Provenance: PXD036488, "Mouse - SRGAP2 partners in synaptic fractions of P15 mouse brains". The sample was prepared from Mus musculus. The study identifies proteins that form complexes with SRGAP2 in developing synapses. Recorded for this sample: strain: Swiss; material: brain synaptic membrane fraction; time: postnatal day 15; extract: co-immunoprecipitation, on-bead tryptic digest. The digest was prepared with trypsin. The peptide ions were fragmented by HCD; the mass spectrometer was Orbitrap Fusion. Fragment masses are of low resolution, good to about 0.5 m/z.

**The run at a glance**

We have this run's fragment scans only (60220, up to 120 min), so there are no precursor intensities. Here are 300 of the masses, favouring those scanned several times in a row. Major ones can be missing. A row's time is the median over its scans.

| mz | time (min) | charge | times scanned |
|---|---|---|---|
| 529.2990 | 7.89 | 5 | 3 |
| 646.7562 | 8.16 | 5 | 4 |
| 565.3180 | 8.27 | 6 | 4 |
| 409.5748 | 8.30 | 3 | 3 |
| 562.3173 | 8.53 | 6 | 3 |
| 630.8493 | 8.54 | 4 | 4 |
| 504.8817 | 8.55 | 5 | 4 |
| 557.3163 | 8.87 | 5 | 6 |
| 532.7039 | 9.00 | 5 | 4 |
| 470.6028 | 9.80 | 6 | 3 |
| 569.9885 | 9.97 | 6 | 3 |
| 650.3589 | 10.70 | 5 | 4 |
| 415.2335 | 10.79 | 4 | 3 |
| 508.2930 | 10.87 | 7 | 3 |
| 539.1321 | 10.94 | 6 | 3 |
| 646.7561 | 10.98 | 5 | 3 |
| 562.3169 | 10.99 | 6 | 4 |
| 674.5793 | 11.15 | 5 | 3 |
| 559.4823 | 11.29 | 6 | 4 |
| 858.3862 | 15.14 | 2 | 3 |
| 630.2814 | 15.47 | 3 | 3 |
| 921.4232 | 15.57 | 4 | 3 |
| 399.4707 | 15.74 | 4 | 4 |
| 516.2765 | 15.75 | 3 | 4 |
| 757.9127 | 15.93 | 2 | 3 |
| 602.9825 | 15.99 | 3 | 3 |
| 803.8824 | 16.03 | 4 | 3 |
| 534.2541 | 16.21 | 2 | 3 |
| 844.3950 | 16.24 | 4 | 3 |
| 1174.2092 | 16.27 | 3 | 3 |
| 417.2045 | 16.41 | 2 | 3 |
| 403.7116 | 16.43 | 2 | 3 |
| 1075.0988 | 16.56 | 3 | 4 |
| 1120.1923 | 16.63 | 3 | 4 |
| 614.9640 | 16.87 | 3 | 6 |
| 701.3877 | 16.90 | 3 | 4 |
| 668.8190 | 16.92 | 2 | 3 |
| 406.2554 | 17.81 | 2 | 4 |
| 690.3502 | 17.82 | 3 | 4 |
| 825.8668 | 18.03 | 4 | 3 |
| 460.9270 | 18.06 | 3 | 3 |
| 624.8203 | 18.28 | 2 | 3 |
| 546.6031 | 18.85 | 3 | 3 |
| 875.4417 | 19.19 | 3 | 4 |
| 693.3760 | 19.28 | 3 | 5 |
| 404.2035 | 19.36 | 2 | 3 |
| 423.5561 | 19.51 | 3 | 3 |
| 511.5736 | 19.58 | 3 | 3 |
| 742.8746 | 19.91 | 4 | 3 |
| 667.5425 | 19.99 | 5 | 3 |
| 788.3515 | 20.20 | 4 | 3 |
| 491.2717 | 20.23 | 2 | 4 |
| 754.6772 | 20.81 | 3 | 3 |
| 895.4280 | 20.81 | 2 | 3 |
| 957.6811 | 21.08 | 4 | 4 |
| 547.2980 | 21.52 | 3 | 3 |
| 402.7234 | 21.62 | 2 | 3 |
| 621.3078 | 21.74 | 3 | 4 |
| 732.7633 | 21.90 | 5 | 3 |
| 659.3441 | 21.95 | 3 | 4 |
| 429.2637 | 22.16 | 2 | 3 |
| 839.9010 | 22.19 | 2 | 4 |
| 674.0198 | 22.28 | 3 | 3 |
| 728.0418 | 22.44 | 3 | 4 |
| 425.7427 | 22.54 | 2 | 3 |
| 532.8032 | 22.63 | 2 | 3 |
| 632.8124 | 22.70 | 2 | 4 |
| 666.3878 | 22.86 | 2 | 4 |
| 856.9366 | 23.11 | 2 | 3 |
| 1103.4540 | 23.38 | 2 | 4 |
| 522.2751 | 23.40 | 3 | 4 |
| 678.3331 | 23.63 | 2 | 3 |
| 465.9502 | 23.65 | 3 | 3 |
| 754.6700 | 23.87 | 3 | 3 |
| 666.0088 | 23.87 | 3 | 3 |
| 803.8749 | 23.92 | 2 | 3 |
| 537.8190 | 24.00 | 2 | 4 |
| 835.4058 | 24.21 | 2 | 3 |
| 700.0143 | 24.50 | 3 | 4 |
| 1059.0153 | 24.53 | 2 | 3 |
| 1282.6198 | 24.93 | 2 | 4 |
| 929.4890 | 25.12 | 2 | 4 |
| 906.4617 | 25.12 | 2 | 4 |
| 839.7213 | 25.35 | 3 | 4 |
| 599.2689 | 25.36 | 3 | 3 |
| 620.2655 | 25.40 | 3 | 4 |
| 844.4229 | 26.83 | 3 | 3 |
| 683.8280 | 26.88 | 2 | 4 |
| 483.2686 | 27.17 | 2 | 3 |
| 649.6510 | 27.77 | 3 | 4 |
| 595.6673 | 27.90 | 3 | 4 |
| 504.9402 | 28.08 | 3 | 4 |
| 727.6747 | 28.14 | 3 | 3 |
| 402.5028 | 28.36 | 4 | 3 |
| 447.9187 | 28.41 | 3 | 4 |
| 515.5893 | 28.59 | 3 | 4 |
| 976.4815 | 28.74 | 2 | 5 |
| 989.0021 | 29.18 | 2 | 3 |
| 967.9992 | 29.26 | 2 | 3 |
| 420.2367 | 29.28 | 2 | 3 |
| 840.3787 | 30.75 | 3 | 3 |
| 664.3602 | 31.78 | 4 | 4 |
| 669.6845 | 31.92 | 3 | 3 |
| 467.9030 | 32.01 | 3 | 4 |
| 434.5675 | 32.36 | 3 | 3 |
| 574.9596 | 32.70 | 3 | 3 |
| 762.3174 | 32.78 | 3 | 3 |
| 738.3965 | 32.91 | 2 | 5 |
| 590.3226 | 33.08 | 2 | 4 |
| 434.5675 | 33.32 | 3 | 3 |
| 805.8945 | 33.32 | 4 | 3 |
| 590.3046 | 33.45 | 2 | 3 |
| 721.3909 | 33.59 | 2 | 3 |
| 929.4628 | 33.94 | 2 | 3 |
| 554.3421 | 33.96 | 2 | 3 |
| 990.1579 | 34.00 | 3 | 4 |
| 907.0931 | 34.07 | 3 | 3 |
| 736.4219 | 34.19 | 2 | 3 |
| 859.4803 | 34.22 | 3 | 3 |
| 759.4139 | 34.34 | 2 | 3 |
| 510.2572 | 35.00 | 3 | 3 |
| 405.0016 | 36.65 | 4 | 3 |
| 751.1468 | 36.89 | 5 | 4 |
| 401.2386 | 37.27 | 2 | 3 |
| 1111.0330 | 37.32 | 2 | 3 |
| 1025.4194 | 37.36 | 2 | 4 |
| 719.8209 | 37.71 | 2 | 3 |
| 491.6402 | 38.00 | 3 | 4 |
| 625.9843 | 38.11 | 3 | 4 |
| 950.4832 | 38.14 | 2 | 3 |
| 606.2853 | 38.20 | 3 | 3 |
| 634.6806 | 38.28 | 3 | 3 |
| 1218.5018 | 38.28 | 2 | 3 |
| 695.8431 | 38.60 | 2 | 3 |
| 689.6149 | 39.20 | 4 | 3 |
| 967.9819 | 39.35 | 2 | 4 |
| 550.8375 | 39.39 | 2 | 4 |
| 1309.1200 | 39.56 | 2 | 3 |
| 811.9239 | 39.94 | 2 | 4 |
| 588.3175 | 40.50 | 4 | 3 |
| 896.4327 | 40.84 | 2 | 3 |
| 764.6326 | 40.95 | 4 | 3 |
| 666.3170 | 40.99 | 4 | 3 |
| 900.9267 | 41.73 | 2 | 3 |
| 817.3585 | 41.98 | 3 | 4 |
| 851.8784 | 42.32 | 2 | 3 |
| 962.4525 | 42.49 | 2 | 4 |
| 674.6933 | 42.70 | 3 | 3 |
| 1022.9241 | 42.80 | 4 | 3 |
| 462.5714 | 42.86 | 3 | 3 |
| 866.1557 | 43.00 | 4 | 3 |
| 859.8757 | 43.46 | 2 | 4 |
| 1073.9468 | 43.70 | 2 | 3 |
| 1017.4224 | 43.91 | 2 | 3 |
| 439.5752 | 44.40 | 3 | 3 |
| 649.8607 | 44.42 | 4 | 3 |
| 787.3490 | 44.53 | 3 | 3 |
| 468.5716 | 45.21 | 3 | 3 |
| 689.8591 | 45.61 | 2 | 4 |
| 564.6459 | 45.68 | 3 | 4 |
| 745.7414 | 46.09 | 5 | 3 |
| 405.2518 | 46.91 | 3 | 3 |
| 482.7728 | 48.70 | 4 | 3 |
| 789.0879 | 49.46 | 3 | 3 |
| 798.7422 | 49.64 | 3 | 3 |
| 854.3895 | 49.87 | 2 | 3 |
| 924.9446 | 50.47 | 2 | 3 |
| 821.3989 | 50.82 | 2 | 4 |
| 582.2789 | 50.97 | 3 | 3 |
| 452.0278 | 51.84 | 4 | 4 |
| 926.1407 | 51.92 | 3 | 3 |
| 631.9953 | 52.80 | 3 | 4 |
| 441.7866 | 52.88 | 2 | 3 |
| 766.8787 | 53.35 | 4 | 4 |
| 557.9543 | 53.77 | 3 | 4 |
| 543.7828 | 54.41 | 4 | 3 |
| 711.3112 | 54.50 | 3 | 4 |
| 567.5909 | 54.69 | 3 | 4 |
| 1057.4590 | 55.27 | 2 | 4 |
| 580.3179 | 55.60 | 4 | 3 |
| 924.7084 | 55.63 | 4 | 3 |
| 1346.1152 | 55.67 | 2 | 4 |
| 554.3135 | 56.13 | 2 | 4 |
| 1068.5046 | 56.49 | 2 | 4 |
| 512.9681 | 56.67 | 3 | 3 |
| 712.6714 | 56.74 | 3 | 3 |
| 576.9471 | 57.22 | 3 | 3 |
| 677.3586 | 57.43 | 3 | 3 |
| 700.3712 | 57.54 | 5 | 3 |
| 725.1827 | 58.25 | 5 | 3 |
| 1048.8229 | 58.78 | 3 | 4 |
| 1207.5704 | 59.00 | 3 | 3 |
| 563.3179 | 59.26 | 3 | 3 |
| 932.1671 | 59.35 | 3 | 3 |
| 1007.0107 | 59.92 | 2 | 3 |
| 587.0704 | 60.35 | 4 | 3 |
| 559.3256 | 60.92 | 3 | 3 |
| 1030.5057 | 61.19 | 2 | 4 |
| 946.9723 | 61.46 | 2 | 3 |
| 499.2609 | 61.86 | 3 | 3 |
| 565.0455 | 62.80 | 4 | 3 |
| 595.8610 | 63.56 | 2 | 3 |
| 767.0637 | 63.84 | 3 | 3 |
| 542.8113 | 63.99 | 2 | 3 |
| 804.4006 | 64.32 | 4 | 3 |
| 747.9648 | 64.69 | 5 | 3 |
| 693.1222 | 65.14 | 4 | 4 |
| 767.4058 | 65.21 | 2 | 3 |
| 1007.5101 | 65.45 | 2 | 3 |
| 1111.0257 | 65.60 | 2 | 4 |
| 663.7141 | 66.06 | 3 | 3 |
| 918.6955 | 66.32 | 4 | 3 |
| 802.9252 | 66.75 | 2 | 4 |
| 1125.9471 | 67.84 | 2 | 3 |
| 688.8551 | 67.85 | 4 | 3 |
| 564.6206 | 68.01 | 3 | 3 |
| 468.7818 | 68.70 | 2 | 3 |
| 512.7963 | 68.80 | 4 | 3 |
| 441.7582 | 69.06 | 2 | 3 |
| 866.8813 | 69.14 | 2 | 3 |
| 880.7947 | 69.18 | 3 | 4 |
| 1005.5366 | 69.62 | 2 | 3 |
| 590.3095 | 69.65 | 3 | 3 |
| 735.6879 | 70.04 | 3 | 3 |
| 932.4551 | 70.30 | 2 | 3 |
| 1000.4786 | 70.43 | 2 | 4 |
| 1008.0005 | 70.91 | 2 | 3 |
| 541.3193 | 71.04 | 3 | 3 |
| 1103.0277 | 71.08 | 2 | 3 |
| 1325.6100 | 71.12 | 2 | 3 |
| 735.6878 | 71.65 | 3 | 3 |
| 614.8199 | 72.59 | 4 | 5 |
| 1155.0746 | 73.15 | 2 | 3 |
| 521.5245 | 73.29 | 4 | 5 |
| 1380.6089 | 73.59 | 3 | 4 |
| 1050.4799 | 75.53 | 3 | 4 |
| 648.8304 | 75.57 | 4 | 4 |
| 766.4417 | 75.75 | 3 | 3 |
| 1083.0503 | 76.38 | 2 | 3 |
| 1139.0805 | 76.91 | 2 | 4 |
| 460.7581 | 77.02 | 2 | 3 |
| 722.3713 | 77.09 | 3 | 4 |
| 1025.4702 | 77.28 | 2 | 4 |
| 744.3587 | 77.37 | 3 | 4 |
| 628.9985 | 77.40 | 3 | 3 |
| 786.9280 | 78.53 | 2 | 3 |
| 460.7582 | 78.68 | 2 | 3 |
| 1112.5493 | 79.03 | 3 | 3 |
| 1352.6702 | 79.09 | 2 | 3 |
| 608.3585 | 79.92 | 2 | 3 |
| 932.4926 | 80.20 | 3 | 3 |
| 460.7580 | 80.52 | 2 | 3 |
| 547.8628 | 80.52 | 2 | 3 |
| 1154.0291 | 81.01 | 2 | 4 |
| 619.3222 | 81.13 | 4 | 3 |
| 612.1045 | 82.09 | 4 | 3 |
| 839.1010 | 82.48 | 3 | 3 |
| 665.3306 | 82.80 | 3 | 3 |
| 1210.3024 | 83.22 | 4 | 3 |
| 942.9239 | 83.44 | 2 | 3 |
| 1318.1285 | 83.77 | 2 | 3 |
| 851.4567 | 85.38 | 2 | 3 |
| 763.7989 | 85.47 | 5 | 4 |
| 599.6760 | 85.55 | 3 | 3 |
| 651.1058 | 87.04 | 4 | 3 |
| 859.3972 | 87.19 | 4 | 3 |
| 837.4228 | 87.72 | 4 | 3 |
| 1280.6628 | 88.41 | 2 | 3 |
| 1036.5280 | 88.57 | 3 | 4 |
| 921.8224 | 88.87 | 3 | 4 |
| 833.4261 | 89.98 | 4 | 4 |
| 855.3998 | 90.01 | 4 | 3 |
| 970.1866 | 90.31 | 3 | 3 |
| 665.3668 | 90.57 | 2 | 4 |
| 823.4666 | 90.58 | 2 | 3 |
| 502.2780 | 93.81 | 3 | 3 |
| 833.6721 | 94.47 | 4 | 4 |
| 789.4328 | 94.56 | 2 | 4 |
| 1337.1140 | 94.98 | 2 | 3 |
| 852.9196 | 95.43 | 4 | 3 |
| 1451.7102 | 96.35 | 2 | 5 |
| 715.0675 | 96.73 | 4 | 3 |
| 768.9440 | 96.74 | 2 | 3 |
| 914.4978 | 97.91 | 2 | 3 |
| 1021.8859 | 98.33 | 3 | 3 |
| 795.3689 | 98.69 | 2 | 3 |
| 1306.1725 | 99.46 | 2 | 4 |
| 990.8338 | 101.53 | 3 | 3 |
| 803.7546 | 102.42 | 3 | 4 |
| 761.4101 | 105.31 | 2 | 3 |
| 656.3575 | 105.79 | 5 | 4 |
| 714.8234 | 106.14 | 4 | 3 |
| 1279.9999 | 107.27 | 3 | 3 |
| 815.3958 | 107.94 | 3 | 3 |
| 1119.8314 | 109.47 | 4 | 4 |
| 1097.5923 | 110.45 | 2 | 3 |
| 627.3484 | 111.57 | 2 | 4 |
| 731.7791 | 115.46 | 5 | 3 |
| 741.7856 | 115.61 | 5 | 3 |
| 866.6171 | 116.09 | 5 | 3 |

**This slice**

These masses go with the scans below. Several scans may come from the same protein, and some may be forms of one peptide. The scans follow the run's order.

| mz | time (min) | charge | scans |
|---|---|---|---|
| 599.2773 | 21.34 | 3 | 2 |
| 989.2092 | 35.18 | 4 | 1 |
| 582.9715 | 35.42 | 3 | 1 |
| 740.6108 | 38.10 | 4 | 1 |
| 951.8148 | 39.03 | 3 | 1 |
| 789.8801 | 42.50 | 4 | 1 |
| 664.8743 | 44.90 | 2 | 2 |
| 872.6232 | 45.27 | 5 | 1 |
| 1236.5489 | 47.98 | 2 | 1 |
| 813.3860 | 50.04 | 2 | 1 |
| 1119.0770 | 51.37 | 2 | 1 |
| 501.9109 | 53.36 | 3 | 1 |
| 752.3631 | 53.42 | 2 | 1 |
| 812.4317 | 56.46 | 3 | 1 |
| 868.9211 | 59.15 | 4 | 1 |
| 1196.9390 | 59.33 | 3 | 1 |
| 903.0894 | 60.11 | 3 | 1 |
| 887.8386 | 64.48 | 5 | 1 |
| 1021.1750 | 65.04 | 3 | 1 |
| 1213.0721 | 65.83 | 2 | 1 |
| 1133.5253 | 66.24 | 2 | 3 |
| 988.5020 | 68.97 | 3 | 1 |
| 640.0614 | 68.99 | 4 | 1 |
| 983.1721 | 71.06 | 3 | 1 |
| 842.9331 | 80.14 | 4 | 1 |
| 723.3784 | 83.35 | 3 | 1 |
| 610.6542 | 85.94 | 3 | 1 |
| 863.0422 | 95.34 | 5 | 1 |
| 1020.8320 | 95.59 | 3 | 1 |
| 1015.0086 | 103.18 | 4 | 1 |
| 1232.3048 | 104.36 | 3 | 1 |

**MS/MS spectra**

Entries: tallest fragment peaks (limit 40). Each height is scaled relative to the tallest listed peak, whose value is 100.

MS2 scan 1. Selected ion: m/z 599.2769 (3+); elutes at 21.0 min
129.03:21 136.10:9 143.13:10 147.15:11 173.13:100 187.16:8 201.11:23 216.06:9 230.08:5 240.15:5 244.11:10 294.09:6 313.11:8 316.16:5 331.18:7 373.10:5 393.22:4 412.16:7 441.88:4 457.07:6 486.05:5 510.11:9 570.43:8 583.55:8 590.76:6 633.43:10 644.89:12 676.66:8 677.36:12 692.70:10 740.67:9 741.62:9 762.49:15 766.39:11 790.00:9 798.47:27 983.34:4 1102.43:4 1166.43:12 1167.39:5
Peptide: SLDGASVSENHEIYM[Oxidation]K, secure, 99%
Source protein: Band 4.1-like protein 3 (Epb41l3, Q9WV92)
Identified fragments: 147.15 -> y1, 294.09 -> y2, 457.07 -> y3, 1166.43 -> y9, 633.43 -> y10 2+, 676.66 -> y11 2+, 740.67 -> y13 2+, 798.47 -> y14 2+, 201.11 -> b2, 316.16 -> b3, 373.10 -> b4, 187.16 -> b4 2+, 129.03 -> y1-H2O, 173.13 -> a2, 136.10 -> immonium Y, 1167.39 -> y9 13C

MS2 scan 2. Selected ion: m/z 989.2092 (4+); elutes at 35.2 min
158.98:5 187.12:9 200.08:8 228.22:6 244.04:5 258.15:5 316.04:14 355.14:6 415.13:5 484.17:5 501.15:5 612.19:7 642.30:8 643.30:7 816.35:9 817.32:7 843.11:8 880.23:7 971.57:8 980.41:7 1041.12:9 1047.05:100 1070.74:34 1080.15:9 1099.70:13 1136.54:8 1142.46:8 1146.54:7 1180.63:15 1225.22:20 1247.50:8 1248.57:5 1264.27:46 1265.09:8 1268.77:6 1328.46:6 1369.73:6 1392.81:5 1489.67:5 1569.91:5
Peptide: GEEVDQSAPEQEQPATVSHEEEQASTIRTSEGLEQK, probable, 90%
Source protein: Band 4.1-like protein 3 (Epb41l3, Q9WV92)
Identified fragments: 1080.15 -> y19 2+, 1264.27 -> y23 2+, 843.11 -> y23 3+, 1328.46 -> y24 2+, 1392.81 -> y25 2+, 971.57 -> y26 3+, 1569.91 -> y28 2+, 1047.05 -> y28 3+, 1070.74 -> y29 3+, 1099.70 -> y30 3+, 187.12 -> b2, 316.04 -> b3, 415.13 -> b4, 816.35 -> b8, 1146.54 -> b32 3+, 258.15 -> y2-NH3, 158.98 -> a2

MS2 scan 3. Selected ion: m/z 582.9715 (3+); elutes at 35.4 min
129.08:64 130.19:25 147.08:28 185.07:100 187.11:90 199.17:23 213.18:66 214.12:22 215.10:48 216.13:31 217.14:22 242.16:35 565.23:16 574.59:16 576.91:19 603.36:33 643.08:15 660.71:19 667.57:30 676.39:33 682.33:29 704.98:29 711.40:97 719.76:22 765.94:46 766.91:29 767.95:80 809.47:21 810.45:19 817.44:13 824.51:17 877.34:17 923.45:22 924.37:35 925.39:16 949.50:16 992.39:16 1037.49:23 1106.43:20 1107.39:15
Peptide: VLITDVNDNSPRFEK, secure, 99%
Source protein: Protocadherin 7 (Pcdh7, A0A0A6YY83)
Identified fragments: 147.08 -> y1, 676.39 -> y5, 877.34 -> y7, 992.39 -> y8, 1106.43 -> y9, 603.36 -> y10 2+, 660.71 -> y11 2+, 711.40 -> y12 2+, 767.95 -> y13 2+, 824.51 -> y14 2+, 213.18 -> b2, 129.08 -> y1-H2O, 185.07 -> a2, 1107.39 -> y9 13C

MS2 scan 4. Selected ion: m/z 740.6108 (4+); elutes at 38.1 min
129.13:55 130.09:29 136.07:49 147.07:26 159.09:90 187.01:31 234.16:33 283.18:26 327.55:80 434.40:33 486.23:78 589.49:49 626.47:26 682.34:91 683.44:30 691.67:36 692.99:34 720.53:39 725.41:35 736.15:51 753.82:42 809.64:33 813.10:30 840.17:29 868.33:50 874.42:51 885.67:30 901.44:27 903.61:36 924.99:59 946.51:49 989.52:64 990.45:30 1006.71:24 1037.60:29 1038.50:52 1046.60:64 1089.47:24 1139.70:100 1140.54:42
Peptide: NTRNPVWNETLQYHGITEEDMQRK, probable, 90%
Source protein: Rabphilin-3A (Rph3a, P47708)
Identified fragments: 147.07 -> y1, 753.82 -> y12 2+, 874.42 -> y14 2+, 924.99 -> y15 2+, 989.52 -> y16 2+, 1046.60 -> y17 2+, 1139.70 -> y18 2+, 486.23 -> b4, 682.34 -> b6, 868.33 -> b7, 129.13 -> y1-H2O, 1037.60 -> y17-H2O 2+, 283.18 -> b5-H2O 2+, 736.15 -> parent-H2O 4+, 136.07 -> immonium Y, 159.09 -> immonium W, 683.44 -> b6 13C

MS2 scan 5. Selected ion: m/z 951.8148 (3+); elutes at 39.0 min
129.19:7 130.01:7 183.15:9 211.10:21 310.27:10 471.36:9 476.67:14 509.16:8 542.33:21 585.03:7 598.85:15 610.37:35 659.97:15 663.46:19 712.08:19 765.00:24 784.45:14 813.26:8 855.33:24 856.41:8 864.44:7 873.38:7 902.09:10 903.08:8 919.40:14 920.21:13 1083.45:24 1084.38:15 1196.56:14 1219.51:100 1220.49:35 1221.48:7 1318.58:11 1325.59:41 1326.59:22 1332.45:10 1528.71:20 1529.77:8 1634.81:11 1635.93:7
Peptide: LAARQEDAPMIEPLVPEETKQSSGEK, probable, 90%
Source protein: Band 4.1-like protein 3 (Epb41l3, Q9WV92)
Identified fragments: 211.10 -> y4 2+, 864.44 -> y8, 1219.51 -> y11, 610.37 -> y11 2+, 1318.58 -> y12, 659.97 -> y12 2+, 1528.71 -> y14, 765.00 -> y14 2+, 784.45 -> b7, 855.33 -> b8, 476.67 -> b9 2+, 1083.45 -> b10, 542.33 -> b10 2+, 1196.56 -> b11, 598.85 -> b11 2+, 1325.59 -> b12, 663.46 -> b12 2+, 712.08 -> b13 2+, 1634.81 -> b15, 129.19 -> y1-H2O, 130.01 -> y1-NH3, 585.03 -> y16-H2O 3+, 856.41 -> b8 13C, 1084.38 -> b10 13C, 1220.49 -> y11 13C, 1326.59 -> b12 13C, 1529.77 -> y14 13C, 1635.93 -> b15 13C

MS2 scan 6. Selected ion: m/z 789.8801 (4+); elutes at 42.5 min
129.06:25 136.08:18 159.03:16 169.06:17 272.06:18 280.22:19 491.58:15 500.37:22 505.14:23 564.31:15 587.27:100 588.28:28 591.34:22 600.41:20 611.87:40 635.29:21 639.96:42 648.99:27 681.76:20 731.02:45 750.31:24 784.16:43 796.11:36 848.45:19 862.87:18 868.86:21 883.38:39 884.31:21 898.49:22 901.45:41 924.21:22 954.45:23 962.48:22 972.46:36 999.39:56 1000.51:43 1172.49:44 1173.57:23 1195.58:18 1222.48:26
Peptide: SALVHRYLTGTYVQEESPEDMDAGGRFK, probable, 90%
Source protein: Arf-GAP with GTPase, ANK repeat and PH domain-containing protein 1 (Agap1, E9Q3K3)
Identified fragments: 564.31 -> y5, 635.29 -> y6, 750.31 -> y7, 1222.48 -> y11, 611.87 -> y11 2+, 784.16 -> y14 2+, 848.45 -> y15 2+, 962.48 -> y25 3+, 159.03 -> b2, 272.06 -> b3, 600.41 -> b11 2+, 129.06 -> y1-H2O, 136.08 -> immonium Y

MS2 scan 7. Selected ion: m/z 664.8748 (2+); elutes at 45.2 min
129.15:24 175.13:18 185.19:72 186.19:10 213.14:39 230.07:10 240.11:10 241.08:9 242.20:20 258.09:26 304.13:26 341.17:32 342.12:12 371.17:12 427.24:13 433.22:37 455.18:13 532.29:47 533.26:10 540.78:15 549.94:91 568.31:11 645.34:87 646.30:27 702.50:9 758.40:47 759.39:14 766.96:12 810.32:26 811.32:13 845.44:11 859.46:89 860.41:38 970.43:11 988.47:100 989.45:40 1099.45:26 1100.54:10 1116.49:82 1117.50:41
Peptide: VLQETILVEER, secure, 99%
Source protein: Band 4.1-like protein 3 (Epb41l3, Q9WV92)
Identified fragments: 175.13 -> y1, 304.13 -> y2, 433.22 -> y3, 532.29 -> y4, 645.34 -> y5, 758.40 -> y6, 859.46 -> y7, 988.47 -> y8, 1116.49 -> y9, 213.14 -> b2, 341.17 -> b3, 970.43 -> y8-H2O, 1099.45 -> y9-NH3, 185.19 -> a2, 533.26 -> y4 13C, 646.30 -> y5 13C, 759.39 -> y6 13C, 860.41 -> y7 13C, 989.45 -> y8 13C, 1100.54 -> y9-NH3 13C, 1117.50 -> y9 13C

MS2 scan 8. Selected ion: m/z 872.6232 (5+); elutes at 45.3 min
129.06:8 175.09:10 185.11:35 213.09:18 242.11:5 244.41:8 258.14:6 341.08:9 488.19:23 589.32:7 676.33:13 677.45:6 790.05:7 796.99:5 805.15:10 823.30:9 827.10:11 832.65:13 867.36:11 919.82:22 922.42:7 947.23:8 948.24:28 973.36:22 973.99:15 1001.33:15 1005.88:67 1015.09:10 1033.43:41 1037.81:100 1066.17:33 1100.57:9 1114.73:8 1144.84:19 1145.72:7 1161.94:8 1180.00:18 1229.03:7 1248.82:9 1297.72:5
Against scan 7, this peptide measures about 3030.34 Da heavier. Shared peaks include scan 7's b2, b3 and y1.
Peptide: VLQETILVEERHVMSVHASGDASHTARDEVDAAESTPTDR, probable, 90%
Source protein: Band 4.1-like protein 3 (Epb41l3, Q9WV92)
Identified fragments: 175.09 -> y1, 488.19 -> y4, 589.32 -> y5, 676.33 -> y6, 867.36 -> y16 2+, 1015.09 -> y19 2+, 1144.84 -> y22 2+, 1180.00 -> y23 2+, 1248.82 -> y24 2+, 832.65 -> y24 3+, 213.09 -> b2, 341.08 -> b3, 1001.33 -> b17 2+, 1161.94 -> b32 3+, 185.11 -> a2, 677.45 -> y6 13C

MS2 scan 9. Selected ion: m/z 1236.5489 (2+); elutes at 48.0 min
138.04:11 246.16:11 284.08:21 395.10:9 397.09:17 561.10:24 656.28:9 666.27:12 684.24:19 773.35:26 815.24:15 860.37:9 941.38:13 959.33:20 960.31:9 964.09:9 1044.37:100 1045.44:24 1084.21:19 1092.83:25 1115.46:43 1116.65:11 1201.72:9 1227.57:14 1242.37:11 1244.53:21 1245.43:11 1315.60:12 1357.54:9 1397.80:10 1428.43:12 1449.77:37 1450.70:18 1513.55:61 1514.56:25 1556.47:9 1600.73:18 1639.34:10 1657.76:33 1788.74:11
Peptide: SAEPADLMGSPTAEAPSSPDGEEAR, secure, 99%
Source protein: Arf-GAP with GTPase, ANK repeat and PH domain-containing protein 1 (Agap1, E9Q3K3)
Identified fragments: 246.16 -> y2, 561.10 -> y5, 773.35 -> y7, 860.37 -> y8, 1044.37 -> y10, 1115.46 -> y11, 1244.53 -> y12, 1315.60 -> y13, 1513.55 -> y15, 1600.73 -> y16, 1657.76 -> y17, 1788.74 -> y18, 1092.83 -> y22 2+, 684.24 -> b7, 815.24 -> b8, 959.33 -> b10, 1357.54 -> b14, 1428.43 -> b15, 1084.21 -> y22-H2O 2+, 666.27 -> b7-H2O, 941.38 -> b10-H2O, 656.28 -> a7, 1227.57 -> parent-H2O 2+, 960.31 -> b10 13C, 1045.44 -> y10 13C, 1116.65 -> y11 13C, 1245.43 -> y12 13C, 1514.56 -> y15 13C

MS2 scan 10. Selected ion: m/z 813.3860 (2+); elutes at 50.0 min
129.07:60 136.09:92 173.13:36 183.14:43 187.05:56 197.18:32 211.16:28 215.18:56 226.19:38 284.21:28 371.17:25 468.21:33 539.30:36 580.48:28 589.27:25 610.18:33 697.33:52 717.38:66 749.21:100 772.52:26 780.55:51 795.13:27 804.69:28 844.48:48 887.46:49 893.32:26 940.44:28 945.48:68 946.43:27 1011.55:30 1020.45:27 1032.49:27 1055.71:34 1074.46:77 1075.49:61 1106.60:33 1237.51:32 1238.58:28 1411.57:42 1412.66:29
Peptide: LTSSYETFSAASFSK, secure, 99%
Source protein: Protocadherin 7 (Pcdh7, A0A0A6YY83)
Identified fragments: 468.21 -> y4, 539.30 -> y5, 610.18 -> y6, 697.33 -> y7, 844.48 -> y8, 945.48 -> y9, 1074.46 -> y10, 1237.51 -> y11, 1411.57 -> y13, 215.18 -> b2, 129.07 -> y1-H2O, 197.18 -> b2-H2O, 284.21 -> b3-H2O, 371.17 -> b4-H2O, 187.05 -> a2, 804.69 -> parent-H2O 2+, 136.09 -> immonium Y, 946.43 -> y9 13C, 1075.49 -> y10 13C, 1238.58 -> y11 13C, 1412.66 -> y13 13C

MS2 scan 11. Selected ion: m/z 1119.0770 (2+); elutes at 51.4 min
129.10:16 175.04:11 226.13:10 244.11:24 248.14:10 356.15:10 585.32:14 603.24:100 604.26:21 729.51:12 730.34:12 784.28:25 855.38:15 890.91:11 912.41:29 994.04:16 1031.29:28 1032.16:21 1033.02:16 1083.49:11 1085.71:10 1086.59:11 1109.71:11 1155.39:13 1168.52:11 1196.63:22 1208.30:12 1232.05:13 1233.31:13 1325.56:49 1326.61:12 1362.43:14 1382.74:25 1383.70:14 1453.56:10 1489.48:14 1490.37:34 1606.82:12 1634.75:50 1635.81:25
Relative to scan 5, the neutral mass is about 616.28 Da lighter. The peaks in common include that scan's b7, b8, b10, b11, b12 and b15. Shifted by that mass: that scan's y8 to 248.14 (y2 here), y11 to 603.24 (y5 here), y14 to 912.41 (y8 here).
Peptide: LAARQEDAPMIEPLVPEETK, probable, 90%
Source protein: Band 4.1-like protein 3 (Epb41l3, Q9WV92)
Identified fragments: 248.14 -> y2, 603.24 -> y5, 912.41 -> y8, 1382.74 -> y12, 1453.56 -> y13, 784.28 -> b7, 855.38 -> b8, 1083.49 -> b10, 1196.63 -> b11, 1325.56 -> b12, 1634.75 -> b15, 129.10 -> y1-H2O, 1168.52 -> a11, 1606.82 -> a15, 604.26 -> y5 13C, 1326.61 -> b12 13C, 1383.70 -> y12 13C, 1635.81 -> b15 13C

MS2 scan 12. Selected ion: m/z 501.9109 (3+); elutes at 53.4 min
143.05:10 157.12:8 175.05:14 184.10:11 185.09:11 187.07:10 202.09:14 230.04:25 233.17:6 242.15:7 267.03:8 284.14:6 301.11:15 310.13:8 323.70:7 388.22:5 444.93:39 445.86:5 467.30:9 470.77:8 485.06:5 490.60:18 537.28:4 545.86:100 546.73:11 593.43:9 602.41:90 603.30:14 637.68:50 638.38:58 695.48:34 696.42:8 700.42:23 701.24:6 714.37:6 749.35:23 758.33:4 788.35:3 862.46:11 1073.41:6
Peptide: NDALSDLERWER, secure, 99%
Source protein: Arf-GAP with GTPase, ANK repeat and PH domain-containing protein 1 (Agap1, E9Q3K3)
Identified fragments: 175.05 -> y1, 323.70 -> y4 2+, 388.22 -> y5 2+, 444.93 -> y6 2+, 545.86 -> y8 2+, 602.41 -> y9 2+, 637.68 -> y10 2+, 695.48 -> y11 2+, 230.04 -> b2, 301.11 -> b3, 157.12 -> y1-H2O, 758.33 -> y5-NH3, 1073.41 -> y8-NH3, 593.43 -> y9-H2O 2+, 284.14 -> b3-NH3, 202.09 -> a2

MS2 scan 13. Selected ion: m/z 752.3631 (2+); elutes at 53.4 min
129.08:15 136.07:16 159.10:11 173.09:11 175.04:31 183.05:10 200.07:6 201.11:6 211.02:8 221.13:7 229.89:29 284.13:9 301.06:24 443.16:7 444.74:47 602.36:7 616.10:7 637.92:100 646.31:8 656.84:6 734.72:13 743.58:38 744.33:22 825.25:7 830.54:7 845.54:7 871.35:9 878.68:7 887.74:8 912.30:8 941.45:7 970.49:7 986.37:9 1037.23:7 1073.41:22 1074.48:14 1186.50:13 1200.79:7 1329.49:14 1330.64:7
The same neutral mass as scan 12, in a different charge state and at about the same time. Shared peaks include scan 12's b2, b3, y1, y6 2+, y9 2+ and y10 2+.
Peptide: NDALSDLERWER, secure, 99%
Source protein: Arf-GAP with GTPase, ANK repeat and PH domain-containing protein 1 (Agap1, E9Q3K3)
Identified fragments: 175.04 -> y1, 646.31 -> y4, 444.74 -> y6 2+, 602.36 -> y9 2+, 637.92 -> y10 2+, 229.89 -> b2, 301.06 -> b3, 616.10 -> b6, 1329.49 -> b11, 871.35 -> y6-NH3, 986.37 -> y7-NH3, 1073.41 -> y8-NH3, 1186.50 -> y9-NH3, 284.13 -> b3-NH3, 743.58 -> parent-H2O 2+, 159.10 -> immonium W, 1074.48 -> y8-NH3 13C, 1330.64 -> b11 13C

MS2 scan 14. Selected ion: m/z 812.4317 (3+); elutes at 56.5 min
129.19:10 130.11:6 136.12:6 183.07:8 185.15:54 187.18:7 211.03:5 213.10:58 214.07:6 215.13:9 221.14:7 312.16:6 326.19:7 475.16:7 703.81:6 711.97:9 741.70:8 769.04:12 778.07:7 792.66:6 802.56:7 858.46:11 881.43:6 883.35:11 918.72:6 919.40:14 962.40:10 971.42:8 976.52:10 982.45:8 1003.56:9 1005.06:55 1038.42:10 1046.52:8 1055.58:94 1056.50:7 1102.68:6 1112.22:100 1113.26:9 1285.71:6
Peptide: IVITGDADIDHDQALAQAIKEAK, secure, 99%
Source protein: Band 4.1-like protein 3 (Epb41l3, Q9WV92)
Identified fragments: 475.16 -> y4, 858.46 -> y8, 971.42 -> y9, 1285.71 -> y12, 711.97 -> y13 2+, 883.35 -> y16 2+, 919.40 -> y17 2+, 976.52 -> y18 2+, 1005.06 -> y19 2+, 1055.58 -> y20 2+, 1112.22 -> y21 2+, 741.70 -> y21 3+, 213.10 -> b2, 326.19 -> b3, 129.19 -> y1-H2O, 1046.52 -> y20-H2O 2+, 185.15 -> a2

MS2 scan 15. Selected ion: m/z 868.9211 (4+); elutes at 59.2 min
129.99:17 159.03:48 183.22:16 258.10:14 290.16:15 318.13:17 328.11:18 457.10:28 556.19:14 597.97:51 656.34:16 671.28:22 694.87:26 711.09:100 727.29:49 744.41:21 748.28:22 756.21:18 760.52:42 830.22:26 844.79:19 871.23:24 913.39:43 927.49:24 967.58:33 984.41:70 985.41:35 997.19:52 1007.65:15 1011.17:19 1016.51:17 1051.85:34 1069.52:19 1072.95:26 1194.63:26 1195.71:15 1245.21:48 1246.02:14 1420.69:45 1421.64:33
Peptide: HSSSGSLAWAPDDEVEADVVPEPVAGAQPAAEKR, probable, 90%
Source protein: Arf-GAP with GTPase, ANK repeat and PH domain-containing protein 1 (Agap1, E9Q3K3)
Identified fragments: 671.28 -> y6, 927.49 -> y9, 1194.63 -> y12, 597.97 -> y12 2+, 1420.69 -> y14, 711.09 -> y14 2+, 760.52 -> y15 2+, 967.58 -> y19 2+, 1245.21 -> y24 2+, 727.29 -> b8, 913.39 -> b9, 457.10 -> b9 2+, 984.41 -> b10, 556.19 -> y5-H2O, 656.34 -> b7 or b13 2+, 159.03 -> immonium W, 985.41 -> b10 13C, 1195.71 -> y12 13C, 1421.64 -> y14 13C

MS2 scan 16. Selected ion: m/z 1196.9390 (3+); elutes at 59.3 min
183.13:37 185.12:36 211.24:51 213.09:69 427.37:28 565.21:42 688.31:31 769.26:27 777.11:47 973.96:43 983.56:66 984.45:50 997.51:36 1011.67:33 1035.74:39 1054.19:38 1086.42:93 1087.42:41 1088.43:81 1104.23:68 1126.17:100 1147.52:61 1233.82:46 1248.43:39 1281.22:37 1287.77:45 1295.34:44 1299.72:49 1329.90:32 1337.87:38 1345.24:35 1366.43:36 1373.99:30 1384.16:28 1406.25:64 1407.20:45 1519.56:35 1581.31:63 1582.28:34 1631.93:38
Peptide: IVITGDADIDHDQALAQAIKEAKEQHPDMSVTK with an M+1 precursor, probable, 90%
Source protein: Band 4.1-like protein 3 (Epb41l3, Q9WV92)
Identified fragments: 565.21 -> y5, 777.11 -> y7, 1299.72 -> y11, 1035.74 -> y28 3+, 1581.31 -> y29 2+, 1631.93 -> y30 2+, 1088.43 -> y30 3+, 1126.17 -> y31 3+, 213.09 -> b2, 427.37 -> b4, 1337.87 -> b25 2+, 1406.25 -> b26 2+, 769.26 -> y21-H2O 3+, 185.12 -> a2

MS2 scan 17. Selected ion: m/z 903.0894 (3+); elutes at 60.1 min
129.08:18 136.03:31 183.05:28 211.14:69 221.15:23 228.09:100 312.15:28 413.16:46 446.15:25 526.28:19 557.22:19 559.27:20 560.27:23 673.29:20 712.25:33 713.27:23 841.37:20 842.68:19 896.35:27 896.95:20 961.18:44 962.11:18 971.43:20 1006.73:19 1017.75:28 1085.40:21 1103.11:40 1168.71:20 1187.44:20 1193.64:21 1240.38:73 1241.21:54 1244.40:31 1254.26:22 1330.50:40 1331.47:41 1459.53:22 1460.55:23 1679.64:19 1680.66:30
Peptide: none found

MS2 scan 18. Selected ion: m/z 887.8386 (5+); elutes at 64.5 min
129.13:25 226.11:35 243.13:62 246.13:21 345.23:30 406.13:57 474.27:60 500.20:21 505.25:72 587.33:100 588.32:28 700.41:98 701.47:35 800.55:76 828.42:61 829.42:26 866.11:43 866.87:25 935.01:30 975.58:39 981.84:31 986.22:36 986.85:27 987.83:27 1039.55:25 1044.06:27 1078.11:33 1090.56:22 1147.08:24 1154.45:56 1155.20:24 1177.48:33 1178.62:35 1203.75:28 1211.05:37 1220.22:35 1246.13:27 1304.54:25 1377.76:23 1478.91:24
Peptide: NKYVPQQDALEDRIMEFHHSHVGQTPAESDFQLLEVAR, secure, 99%
Source protein: FERM, ARHGEF and pleckstrin domain-containing protein 1 (Farp1, F8VPU2)
Identified fragments: 246.13 -> y2, 345.23 -> y3, 474.27 -> y4, 587.33 -> y5, 700.41 -> y6, 828.42 -> y7, 975.58 -> y8, 1090.56 -> y9, 1177.48 -> y10, 1377.76 -> y12, 243.13 -> b2, 406.13 -> b3, 505.25 -> b4, 1039.55 -> b17 2+, 1220.22 -> b20 2+, 1044.06 -> b27 3+, 1154.45 -> b30 3+, 1246.13 -> b32 3+, 226.11 -> b2-NH3, 1211.05 -> b20-H2O 2+, 588.32 -> y5 13C, 701.47 -> y6 13C, 829.42 -> y7 13C

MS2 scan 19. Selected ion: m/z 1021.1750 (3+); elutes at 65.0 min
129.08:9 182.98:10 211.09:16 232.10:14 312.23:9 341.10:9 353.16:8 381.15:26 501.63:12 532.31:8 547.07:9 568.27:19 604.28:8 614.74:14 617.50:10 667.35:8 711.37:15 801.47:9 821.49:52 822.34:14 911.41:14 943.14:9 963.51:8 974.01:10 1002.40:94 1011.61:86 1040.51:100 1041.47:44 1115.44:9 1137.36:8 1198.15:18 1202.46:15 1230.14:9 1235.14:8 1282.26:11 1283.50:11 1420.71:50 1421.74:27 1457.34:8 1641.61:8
Peptide: VNRLLDSLEPPGEPGPSTSIPENDTVDGR, probable, 90%
Source protein: TFG protein (Tfg, Q9Z1A1)
Identified fragments: 232.10 -> y2, 1002.40 -> y9, 501.63 -> y9 2+, 1115.44 -> y10, 1202.46 -> y11, 1641.61 -> y16, 821.49 -> y16 2+, 1011.61 -> y20 2+, 711.37 -> b6, 911.41 -> b8, 1040.51 -> b9, 1420.71 -> b13, 974.01 -> b19 2+, 353.16 -> b3-NH3, 568.27 -> a5, 1041.47 -> b9 13C, 1421.74 -> b13 13C

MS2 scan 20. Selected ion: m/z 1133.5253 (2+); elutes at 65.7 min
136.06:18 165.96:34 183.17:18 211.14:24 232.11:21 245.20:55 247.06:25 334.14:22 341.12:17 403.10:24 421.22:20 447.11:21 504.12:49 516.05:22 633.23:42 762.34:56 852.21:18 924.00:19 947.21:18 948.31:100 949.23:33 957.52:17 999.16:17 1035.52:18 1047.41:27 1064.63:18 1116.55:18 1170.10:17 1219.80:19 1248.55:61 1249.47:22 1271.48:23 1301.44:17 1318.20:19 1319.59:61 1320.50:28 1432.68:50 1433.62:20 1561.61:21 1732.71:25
Peptide: VM[Oxidation]SSIGNELANSVWEEGSQGR, secure, 99%
Source protein: Arf-GAP with GTPase, ANK repeat and PH domain-containing protein 1 (Agap1, E9Q3K3)
Identified fragments: 232.11 -> y2, 447.11 -> y4, 504.12 -> y5, 633.23 -> y6, 762.34 -> y7, 948.31 -> y8, 1047.41 -> y9, 1248.55 -> y11, 1319.59 -> y12, 1432.68 -> y13, 1561.61 -> y14, 1732.71 -> y16, 247.06 -> b2, 334.14 -> b3, 421.22 -> b4, 947.21 -> b9, 1116.55 -> y10-H2O, 403.10 -> b4-H2O, 1301.44 -> y12-H2O or b13-NH3, 949.23 -> y8 13C, 1249.47 -> y11 13C, 1320.50 -> y12 13C, 1433.62 -> y13 13C

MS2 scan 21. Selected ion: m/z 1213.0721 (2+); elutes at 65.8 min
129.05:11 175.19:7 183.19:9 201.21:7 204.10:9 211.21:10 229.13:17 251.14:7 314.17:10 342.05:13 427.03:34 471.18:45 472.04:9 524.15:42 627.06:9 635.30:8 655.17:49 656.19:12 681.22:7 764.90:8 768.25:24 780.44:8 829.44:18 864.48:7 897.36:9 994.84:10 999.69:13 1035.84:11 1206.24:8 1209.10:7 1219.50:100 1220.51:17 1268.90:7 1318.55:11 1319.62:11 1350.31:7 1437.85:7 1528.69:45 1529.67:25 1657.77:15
Compared with scan 5, the neutral mass is about 428.29 Da lighter. Shared peaks include that scan's y8, y11, y12, y14 and y14 2+. Shifted by that mass: that scan's b8 to 427.03 (b4 here), b10 to 655.17 (b6 here), b11 to 768.25 (b7 here), b12 to 897.36 (b8 here).
Peptide: [Gln->pyro-Glu]-QEDAPMIEPLVPEETKQSSGEK, secure, 99%
Source protein: Band 4.1-like protein 3 (Epb41l3, Q9WV92)
Identified fragments: 635.30 -> y6, 864.48 -> y8, 1219.50 -> y11, 1318.55 -> y12, 1528.69 -> y14, 764.90 -> y14 2+, 1657.77 -> y15, 829.44 -> y15 2+, 1035.84 -> y19 2+, 427.03 -> b4, 524.15 -> b5, 655.17 -> b6, 768.25 -> b7, 897.36 -> b8, 129.05 -> y1-H2O, 627.06 -> a6, 656.19 -> b6 13C, 1220.51 -> y11 13C, 1319.62 -> y12 13C, 1529.67 -> y14 13C

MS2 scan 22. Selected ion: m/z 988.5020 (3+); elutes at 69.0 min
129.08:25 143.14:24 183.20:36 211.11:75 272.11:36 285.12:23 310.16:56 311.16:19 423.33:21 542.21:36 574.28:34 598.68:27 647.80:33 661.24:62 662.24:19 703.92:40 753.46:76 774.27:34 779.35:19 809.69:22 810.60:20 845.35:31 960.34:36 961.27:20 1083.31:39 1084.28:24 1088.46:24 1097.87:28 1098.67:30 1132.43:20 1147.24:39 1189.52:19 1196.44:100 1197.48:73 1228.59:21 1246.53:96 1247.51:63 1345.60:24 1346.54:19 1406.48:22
Peptide: M[Oxidation]ANYRNTSEIPLVLVGTQDAISSTNPR, secure, 99%
Source protein: Arf-GAP with GTPase, ANK repeat and PH domain-containing protein 1 (Agap1, E9Q3K3)
Identified fragments: 272.11 -> y2, 574.28 -> y5, 661.24 -> y6, 774.27 -> y7, 845.35 -> y8, 423.33 -> y8 2+, 960.34 -> y9, 1088.46 -> y10, 1189.52 -> y11, 1246.53 -> y12, 1345.60 -> y13, 779.35 -> y15 2+, 1083.31 -> b9, 542.21 -> b9 2+, 1196.44 -> b10, 598.68 -> b10 2+, 1406.48 -> b12, 703.92 -> b12 2+, 753.46 -> b13 2+, 809.69 -> b14 2+, 1228.59 -> y12-H2O, 662.24 -> y6 13C, 961.27 -> y9 13C, 1084.28 -> b9 13C, 1197.48 -> b10 13C, 1247.51 -> y12 13C

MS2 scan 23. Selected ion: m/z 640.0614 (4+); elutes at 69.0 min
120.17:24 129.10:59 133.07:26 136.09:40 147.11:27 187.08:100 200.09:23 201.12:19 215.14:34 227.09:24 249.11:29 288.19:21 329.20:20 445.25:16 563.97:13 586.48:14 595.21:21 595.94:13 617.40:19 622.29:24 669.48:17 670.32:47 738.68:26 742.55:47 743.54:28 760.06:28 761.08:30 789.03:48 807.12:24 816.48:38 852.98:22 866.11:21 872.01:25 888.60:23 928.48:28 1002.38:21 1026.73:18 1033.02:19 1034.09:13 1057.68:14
Peptide: TLNPEFNEEFFYDIKHSDLAK, secure, 99%
Source protein: Rabphilin-3A (Rph3a, P47708)
Identified fragments: 147.11 -> y1, 670.32 -> y6, 1026.73 -> y9, 595.21 -> y10 2+, 742.55 -> y12 2+, 807.12 -> y13 2+, 1002.38 -> y16 2+, 215.14 -> b2, 329.20 -> b3, 816.48 -> b7, 129.10 -> y1-H2O, 200.09 -> y2-H2O, 586.48 -> y10-H2O 2+, 187.08 -> a2, 928.48 -> y15 2+ or b8-NH3, 120.17 -> immonium F, 136.09 -> immonium Y

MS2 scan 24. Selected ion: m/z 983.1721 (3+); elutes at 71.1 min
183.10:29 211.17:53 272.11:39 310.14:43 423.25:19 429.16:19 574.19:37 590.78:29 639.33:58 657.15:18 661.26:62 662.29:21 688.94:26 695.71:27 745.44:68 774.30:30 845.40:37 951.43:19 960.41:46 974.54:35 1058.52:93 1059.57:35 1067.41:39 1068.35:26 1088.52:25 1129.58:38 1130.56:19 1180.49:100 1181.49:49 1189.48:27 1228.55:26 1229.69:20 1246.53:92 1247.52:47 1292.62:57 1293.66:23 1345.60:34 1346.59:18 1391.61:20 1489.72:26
Against scan 22, this peptide measures about 15.99 Da lighter. Recurring here: that scan's y7, y8, y8 2+, y9, y10, y11, y12 and y13. Shifted by that mass, divided by the ion's charge: that scan's b9 to 1067.41, b10 to 1180.49, b10 2+ to 590.78, b12 2+ to 695.71, b13 2+ to 745.44.
Peptide: MANYRNTSEIPLVLVGTQDAISSTNPR, secure, 99%
Source protein: Arf-GAP with GTPase, ANK repeat and PH domain-containing protein 1 (Agap1, E9Q3K3)
Identified fragments: 272.11 -> y2, 574.19 -> y5, 661.26 -> y6, 774.30 -> y7, 845.40 -> y8, 423.25 -> y8 2+, 960.41 -> y9, 1088.52 -> y10, 1189.48 -> y11, 1246.53 -> y12, 1345.60 -> y13, 1067.41 -> b9, 1180.49 -> b10, 590.78 -> b10 2+, 639.33 -> b11 2+, 695.71 -> b12 2+, 1489.72 -> b13, 745.44 -> b13 2+, 1228.55 -> y12-H2O, 662.29 -> y6 13C, 1068.35 -> b9 13C, 1181.49 -> b10 13C, 1229.69 -> y12-H2O 13C, 1247.52 -> y12 13C, 1346.59 -> y13 13C

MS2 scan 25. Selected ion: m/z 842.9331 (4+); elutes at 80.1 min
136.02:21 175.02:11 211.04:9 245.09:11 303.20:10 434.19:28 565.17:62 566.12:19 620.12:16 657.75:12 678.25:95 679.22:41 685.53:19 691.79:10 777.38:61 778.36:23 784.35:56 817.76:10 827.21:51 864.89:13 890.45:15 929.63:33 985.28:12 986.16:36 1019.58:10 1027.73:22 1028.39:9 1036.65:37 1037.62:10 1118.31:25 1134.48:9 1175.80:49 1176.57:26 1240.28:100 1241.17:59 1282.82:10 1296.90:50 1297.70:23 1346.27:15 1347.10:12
Peptide: AQLGEDIRRIPIHNEDITYDELVLMMQR, probable, 90%
Source protein: TFG protein (Tfg, Q9Z1A1)
Identified fragments: 175.02 -> y1, 303.20 -> y2, 434.19 -> y3, 565.17 -> y4, 678.25 -> y5, 777.38 -> y6, 890.45 -> y7, 1019.58 -> y8, 1134.48 -> y9, 929.63 -> b16 2+, 620.12 -> b16 3+, 986.16 -> b17 2+, 657.75 -> b17 3+, 1036.65 -> b18 2+, 1118.31 -> b19 2+, 1175.80 -> b20 2+, 784.35 -> b20 3+, 1240.28 -> b21 2+, 827.21 -> b21 3+, 1296.90 -> b22 2+, 864.89 -> b22 3+, 1346.27 -> b23 2+, 1027.73 -> b18-H2O 2+, 136.02 -> immonium Y, 566.12 -> y4 13C, 679.22 -> y5 13C, 778.36 -> y6 13C

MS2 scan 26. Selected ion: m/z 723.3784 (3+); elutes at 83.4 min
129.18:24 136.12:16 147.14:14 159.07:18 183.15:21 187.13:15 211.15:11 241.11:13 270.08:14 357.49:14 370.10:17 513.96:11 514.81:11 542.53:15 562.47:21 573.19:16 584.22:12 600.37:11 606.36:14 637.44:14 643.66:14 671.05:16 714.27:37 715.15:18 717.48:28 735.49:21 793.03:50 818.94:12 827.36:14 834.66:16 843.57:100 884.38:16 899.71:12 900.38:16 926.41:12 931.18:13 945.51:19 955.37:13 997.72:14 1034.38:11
Peptide: [Gln->pyro-Glu]-QEELTDEEKEIINRVIAR, secure, 99%
Source protein: Rabphilin-3A (Rph3a, P47708)
Identified fragments: 542.53 -> y9 2+, 606.36 -> y10 2+, 671.05 -> y11 2+, 735.49 -> y12 2+, 793.03 -> y13 2+, 843.57 -> y14 2+, 900.38 -> y15 2+, 643.66 -> y16 3+, 241.11 -> b2, 370.10 -> b3, 584.22 -> b5, 997.72 -> b17 2+, 834.66 -> y14-H2O 2+, 717.48 -> parent-H2O 3+

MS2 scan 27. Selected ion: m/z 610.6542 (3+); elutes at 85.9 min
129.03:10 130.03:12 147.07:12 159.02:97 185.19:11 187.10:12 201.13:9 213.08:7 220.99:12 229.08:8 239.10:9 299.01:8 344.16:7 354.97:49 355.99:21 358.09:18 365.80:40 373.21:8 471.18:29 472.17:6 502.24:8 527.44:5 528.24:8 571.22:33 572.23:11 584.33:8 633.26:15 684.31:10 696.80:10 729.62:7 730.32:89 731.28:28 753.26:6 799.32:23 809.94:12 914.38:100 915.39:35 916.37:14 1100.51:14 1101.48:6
Peptide: VRSLDLDDWPMELIK, secure, 99%
Source protein: Arf-GAP with GTPase, ANK repeat and PH domain-containing protein 1 (Agap1, E9Q3K3)
Identified fragments: 147.07 -> y1, 373.21 -> y3, 187.10 -> y3 2+, 502.24 -> y4, 633.26 -> y5, 730.32 -> y6, 365.80 -> y6 2+, 229.08 -> b4 2+, 571.22 -> b5, 684.31 -> b6, 799.32 -> b7, 914.38 -> b8, 1100.51 -> b9, 729.62 -> b12 2+, 130.03 -> y1-NH3, 239.10 -> b2-NH3, 129.03 -> y1-H2O or b2 2+, 159.02 -> immonium W, 572.23 -> b5 13C, 731.28 -> y6 13C, 915.39 -> b8 13C, 1101.48 -> b9 13C

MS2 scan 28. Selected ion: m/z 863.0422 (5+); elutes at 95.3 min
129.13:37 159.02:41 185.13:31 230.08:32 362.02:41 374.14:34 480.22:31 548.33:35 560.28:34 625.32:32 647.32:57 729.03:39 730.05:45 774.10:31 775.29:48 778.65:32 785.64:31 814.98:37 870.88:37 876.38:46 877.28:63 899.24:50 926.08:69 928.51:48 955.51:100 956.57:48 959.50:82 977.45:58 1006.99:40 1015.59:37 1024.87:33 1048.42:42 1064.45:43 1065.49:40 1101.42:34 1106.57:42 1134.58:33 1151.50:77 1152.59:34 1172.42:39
Peptide: QSSGEKLMDGSEILSLLESARKPTEFIGGVSSTTQSWVQK, probable, 90%
Source protein: Band 4.1-like protein 3 (Epb41l3, Q9WV92)
Identified fragments: 374.14 -> y3, 560.28 -> y4, 647.32 -> y5, 775.29 -> y6, 876.38 -> y7, 977.45 -> y8, 1064.45 -> y9, 1151.50 -> y10, 625.32 -> b12 2+, 959.50 -> b18 2+, 159.02 -> immonium W, 1152.59 -> y10 13C

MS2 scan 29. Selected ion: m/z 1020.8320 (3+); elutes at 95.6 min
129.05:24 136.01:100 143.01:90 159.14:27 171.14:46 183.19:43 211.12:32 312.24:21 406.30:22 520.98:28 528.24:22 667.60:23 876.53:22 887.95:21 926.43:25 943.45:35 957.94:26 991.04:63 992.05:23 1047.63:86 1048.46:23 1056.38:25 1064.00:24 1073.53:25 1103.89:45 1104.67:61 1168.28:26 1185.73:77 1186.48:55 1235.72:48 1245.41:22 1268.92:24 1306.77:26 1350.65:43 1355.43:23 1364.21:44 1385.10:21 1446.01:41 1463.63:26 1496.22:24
Peptide: AVYDNQYLLETSSLLDYEGTKEFSFK, secure, 99%
Source protein: Protocadherin 9 (Pcdh9, F8VPK8)
Identified fragments: 528.24 -> y4, 943.45 -> y8, 1235.72 -> y10, 1350.65 -> y11, 1463.63 -> y12, 991.04 -> y17 2+, 1047.63 -> y18 2+, 1103.89 -> y19 2+, 1185.73 -> y20 2+, 1306.77 -> y22 2+, 1364.21 -> y23 2+, 1446.01 -> y24 2+, 171.14 -> b2, 129.05 -> y1-H2O, 1355.43 -> y23-H2O 2+, 143.01 -> a2, 926.43 -> y16 2+ or y8-NH3, 136.01 -> immonium Y

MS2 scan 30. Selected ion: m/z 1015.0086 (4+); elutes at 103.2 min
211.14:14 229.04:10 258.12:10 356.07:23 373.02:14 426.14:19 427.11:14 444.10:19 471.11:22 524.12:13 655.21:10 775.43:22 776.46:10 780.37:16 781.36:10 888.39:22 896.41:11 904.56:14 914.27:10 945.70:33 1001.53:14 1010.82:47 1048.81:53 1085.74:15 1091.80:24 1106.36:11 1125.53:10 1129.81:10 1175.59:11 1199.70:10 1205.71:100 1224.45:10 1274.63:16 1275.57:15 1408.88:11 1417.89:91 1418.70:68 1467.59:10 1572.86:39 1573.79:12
Peptide: QEDAPMIEPLVPEETKQSSGEKLMDGSEILSLLESAR, probable, 90%
Source protein: Band 4.1-like protein 3 (Epb41l3, Q9WV92)
Identified fragments: 775.43 -> y7, 888.39 -> y8, 1001.53 -> y9, 1274.63 -> y12, 1125.53 -> y21 2+, 1417.89 -> y26 2+, 945.70 -> y26 3+, 1467.59 -> y27 2+, 1048.81 -> y29 3+, 1091.80 -> y30 3+, 1205.71 -> y33 3+, 258.12 -> b2, 373.02 -> b3, 444.10 -> b4, 914.27 -> b8, 904.56 -> b16 2+, 229.04 -> y2-NH3, 1408.88 -> y26-H2O 2+, 356.07 -> b3-NH3, 426.14 -> b4-H2O, 524.12 -> b5-NH3, 655.21 -> b6-NH3, 896.41 -> b8-H2O, 1106.36 -> b10-H2O, 1010.82 -> parent-H2O 4+, 776.46 -> y7 13C, 1275.57 -> y12 13C

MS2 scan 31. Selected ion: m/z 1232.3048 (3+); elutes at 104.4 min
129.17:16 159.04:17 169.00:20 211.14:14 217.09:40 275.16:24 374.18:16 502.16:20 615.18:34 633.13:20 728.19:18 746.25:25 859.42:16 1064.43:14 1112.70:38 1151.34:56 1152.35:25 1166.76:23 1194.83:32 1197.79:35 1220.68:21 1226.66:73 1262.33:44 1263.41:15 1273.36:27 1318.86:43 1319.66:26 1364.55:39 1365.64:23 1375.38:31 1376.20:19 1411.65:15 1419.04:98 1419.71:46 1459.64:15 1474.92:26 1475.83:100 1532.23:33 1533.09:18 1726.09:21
Relative to scan 28, the neutral mass is about 616.28 Da lighter. Shared peaks include scan 28's y3, y9 and y10.
Peptide: LMDGSEILSLLESARKPTEFIGGVSSTTQSWVQK, probable, 90%
Source protein: Band 4.1-like protein 3 (Epb41l3, Q9WV92)
Identified fragments: 275.16 -> y2, 374.18 -> y3, 1064.43 -> y9, 1151.34 -> y10, 1364.55 -> y13, 1197.79 -> y22 2+, 1262.33 -> y23 2+, 1318.86 -> y24 2+, 1375.38 -> y25 2+, 1419.04 -> y26 2+, 1474.92 -> y27 2+, 1532.23 -> y28 2+, 1112.70 -> y31 3+, 1726.09 -> y32 2+, 633.13 -> b6, 746.25 -> b7, 859.42 -> b8, 1459.64 -> b14, 615.18 -> b6-H2O, 728.19 -> b7-H2O, 217.09 -> a2, 129.17 -> y1-H2O or y2-H2O 2+, 1194.83 -> b22 2+ or y33 3+, 159.04 -> immonium W, 1152.35 -> y10 13C, 1365.64 -> y13 13C

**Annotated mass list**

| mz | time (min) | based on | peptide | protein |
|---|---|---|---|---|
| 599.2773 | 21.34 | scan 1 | SLDGASVSENHEIYM[Oxidation]K | Epb41l3 |
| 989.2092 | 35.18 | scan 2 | GEEVDQSAPEQEQPATVSHEEEQASTIRTSEGLEQK | Epb41l3 |
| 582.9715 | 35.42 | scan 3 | VLITDVNDNSPRFEK | Pcdh7 |
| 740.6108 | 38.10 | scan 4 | NTRNPVWNETLQYHGITEEDMQRK | Rph3a |
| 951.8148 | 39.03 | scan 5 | LAARQEDAPMIEPLVPEETKQSSGEK | Epb41l3 |
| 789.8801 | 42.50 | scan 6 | SALVHRYLTGTYVQEESPEDMDAGGRFK | Agap1 |
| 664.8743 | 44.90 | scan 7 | VLQETILVEER | Epb41l3 |
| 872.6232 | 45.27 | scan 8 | VLQETILVEERHVMSVHASGDASHTARDEVDAAESTPTDR | Epb41l3 |
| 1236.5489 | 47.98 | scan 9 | SAEPADLMGSPTAEAPSSPDGEEAR | Agap1 |
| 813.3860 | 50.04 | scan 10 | LTSSYETFSAASFSK | Pcdh7 |
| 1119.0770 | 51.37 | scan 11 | LAARQEDAPMIEPLVPEETK | Epb41l3 |
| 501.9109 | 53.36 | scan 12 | NDALSDLERWER | Agap1 |
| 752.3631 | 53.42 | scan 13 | NDALSDLERWER | Agap1 |
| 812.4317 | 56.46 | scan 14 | IVITGDADIDHDQALAQAIKEAK | Epb41l3 |
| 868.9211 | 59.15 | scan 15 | HSSSGSLAWAPDDEVEADVVPEPVAGAQPAAEKR | Agap1 |
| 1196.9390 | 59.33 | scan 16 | IVITGDADIDHDQALAQAIKEAKEQHPDMSVTK with an M+1 precursor | Epb41l3 |
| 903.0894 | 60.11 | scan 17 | not assigned | - |
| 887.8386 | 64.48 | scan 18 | NKYVPQQDALEDRIMEFHHSHVGQTPAESDFQLLEVAR | Farp1 |
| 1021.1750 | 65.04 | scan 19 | VNRLLDSLEPPGEPGPSTSIPENDTVDGR | Tfg |
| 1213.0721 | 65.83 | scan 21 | [Gln->pyro-Glu]-QEDAPMIEPLVPEETKQSSGEK | Epb41l3 |
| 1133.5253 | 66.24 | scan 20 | VM[Oxidation]SSIGNELANSVWEEGSQGR | Agap1 |
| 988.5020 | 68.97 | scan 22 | M[Oxidation]ANYRNTSEIPLVLVGTQDAISSTNPR | Agap1 |
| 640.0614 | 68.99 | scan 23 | TLNPEFNEEFFYDIKHSDLAK | Rph3a |
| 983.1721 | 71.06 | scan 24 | MANYRNTSEIPLVLVGTQDAISSTNPR | Agap1 |
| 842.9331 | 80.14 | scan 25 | AQLGEDIRRIPIHNEDITYDELVLMMQR | Tfg |
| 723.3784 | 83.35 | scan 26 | [Gln->pyro-Glu]-QEELTDEEKEIINRVIAR | Rph3a |
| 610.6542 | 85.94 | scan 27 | VRSLDLDDWPMELIK | Agap1 |
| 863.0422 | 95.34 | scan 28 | QSSGEKLMDGSEILSLLESARKPTEFIGGVSSTTQSWVQK | Epb41l3 |
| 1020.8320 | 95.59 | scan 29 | AVYDNQYLLETSSLLDYEGTKEFSFK | Pcdh9 |
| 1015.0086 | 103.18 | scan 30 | QEDAPMIEPLVPEETKQSSGEKLMDGSEILSLLESAR | Epb41l3 |
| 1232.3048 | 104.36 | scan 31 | LMDGSEILSLLESARKPTEFIGGVSSTTQSWVQK | Epb41l3 |

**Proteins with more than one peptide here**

- Scans 1, 2, 5, 7, 8, 11, 14, 16, 21, 28, 30 and 31: 12 peptides of Band 4.1-like protein 3 (Epb41l3, Q9WV92). These scans cover residues 451-466, 605-664, 690-729, 750-785 and 881-913 of its 929 residues.
- Scans 3 and 10: 2 peptides of Protocadherin 7 (Pcdh7, A0A0A6YY83). These scans cover residues 296-310 and 1209-1223 of its 1255 residues.
- Scans 4, 23 and 26: 3 peptides of Rabphilin-3A (Rph3a, P47708). These scans cover residues 43-60, 440-463 and 599-619 of its 681 residues.
- Scans 6, 9, 12, 13, 15, 20, 22, 24 and 27: 7 peptides of Arf-GAP with GTPase, ANK repeat and PH domain-containing protein 1 (Agap1, E9Q3K3). These scans cover residues 107-131, 161-194, 206-217, 333-360, 414-440 and 860-895 of its 1056 residues.
- Scans 19 and 25: 2 peptides of TFG protein (Tfg, Q9Z1A1). These scans cover residues 15-42 and 116-144 of its 397 residues.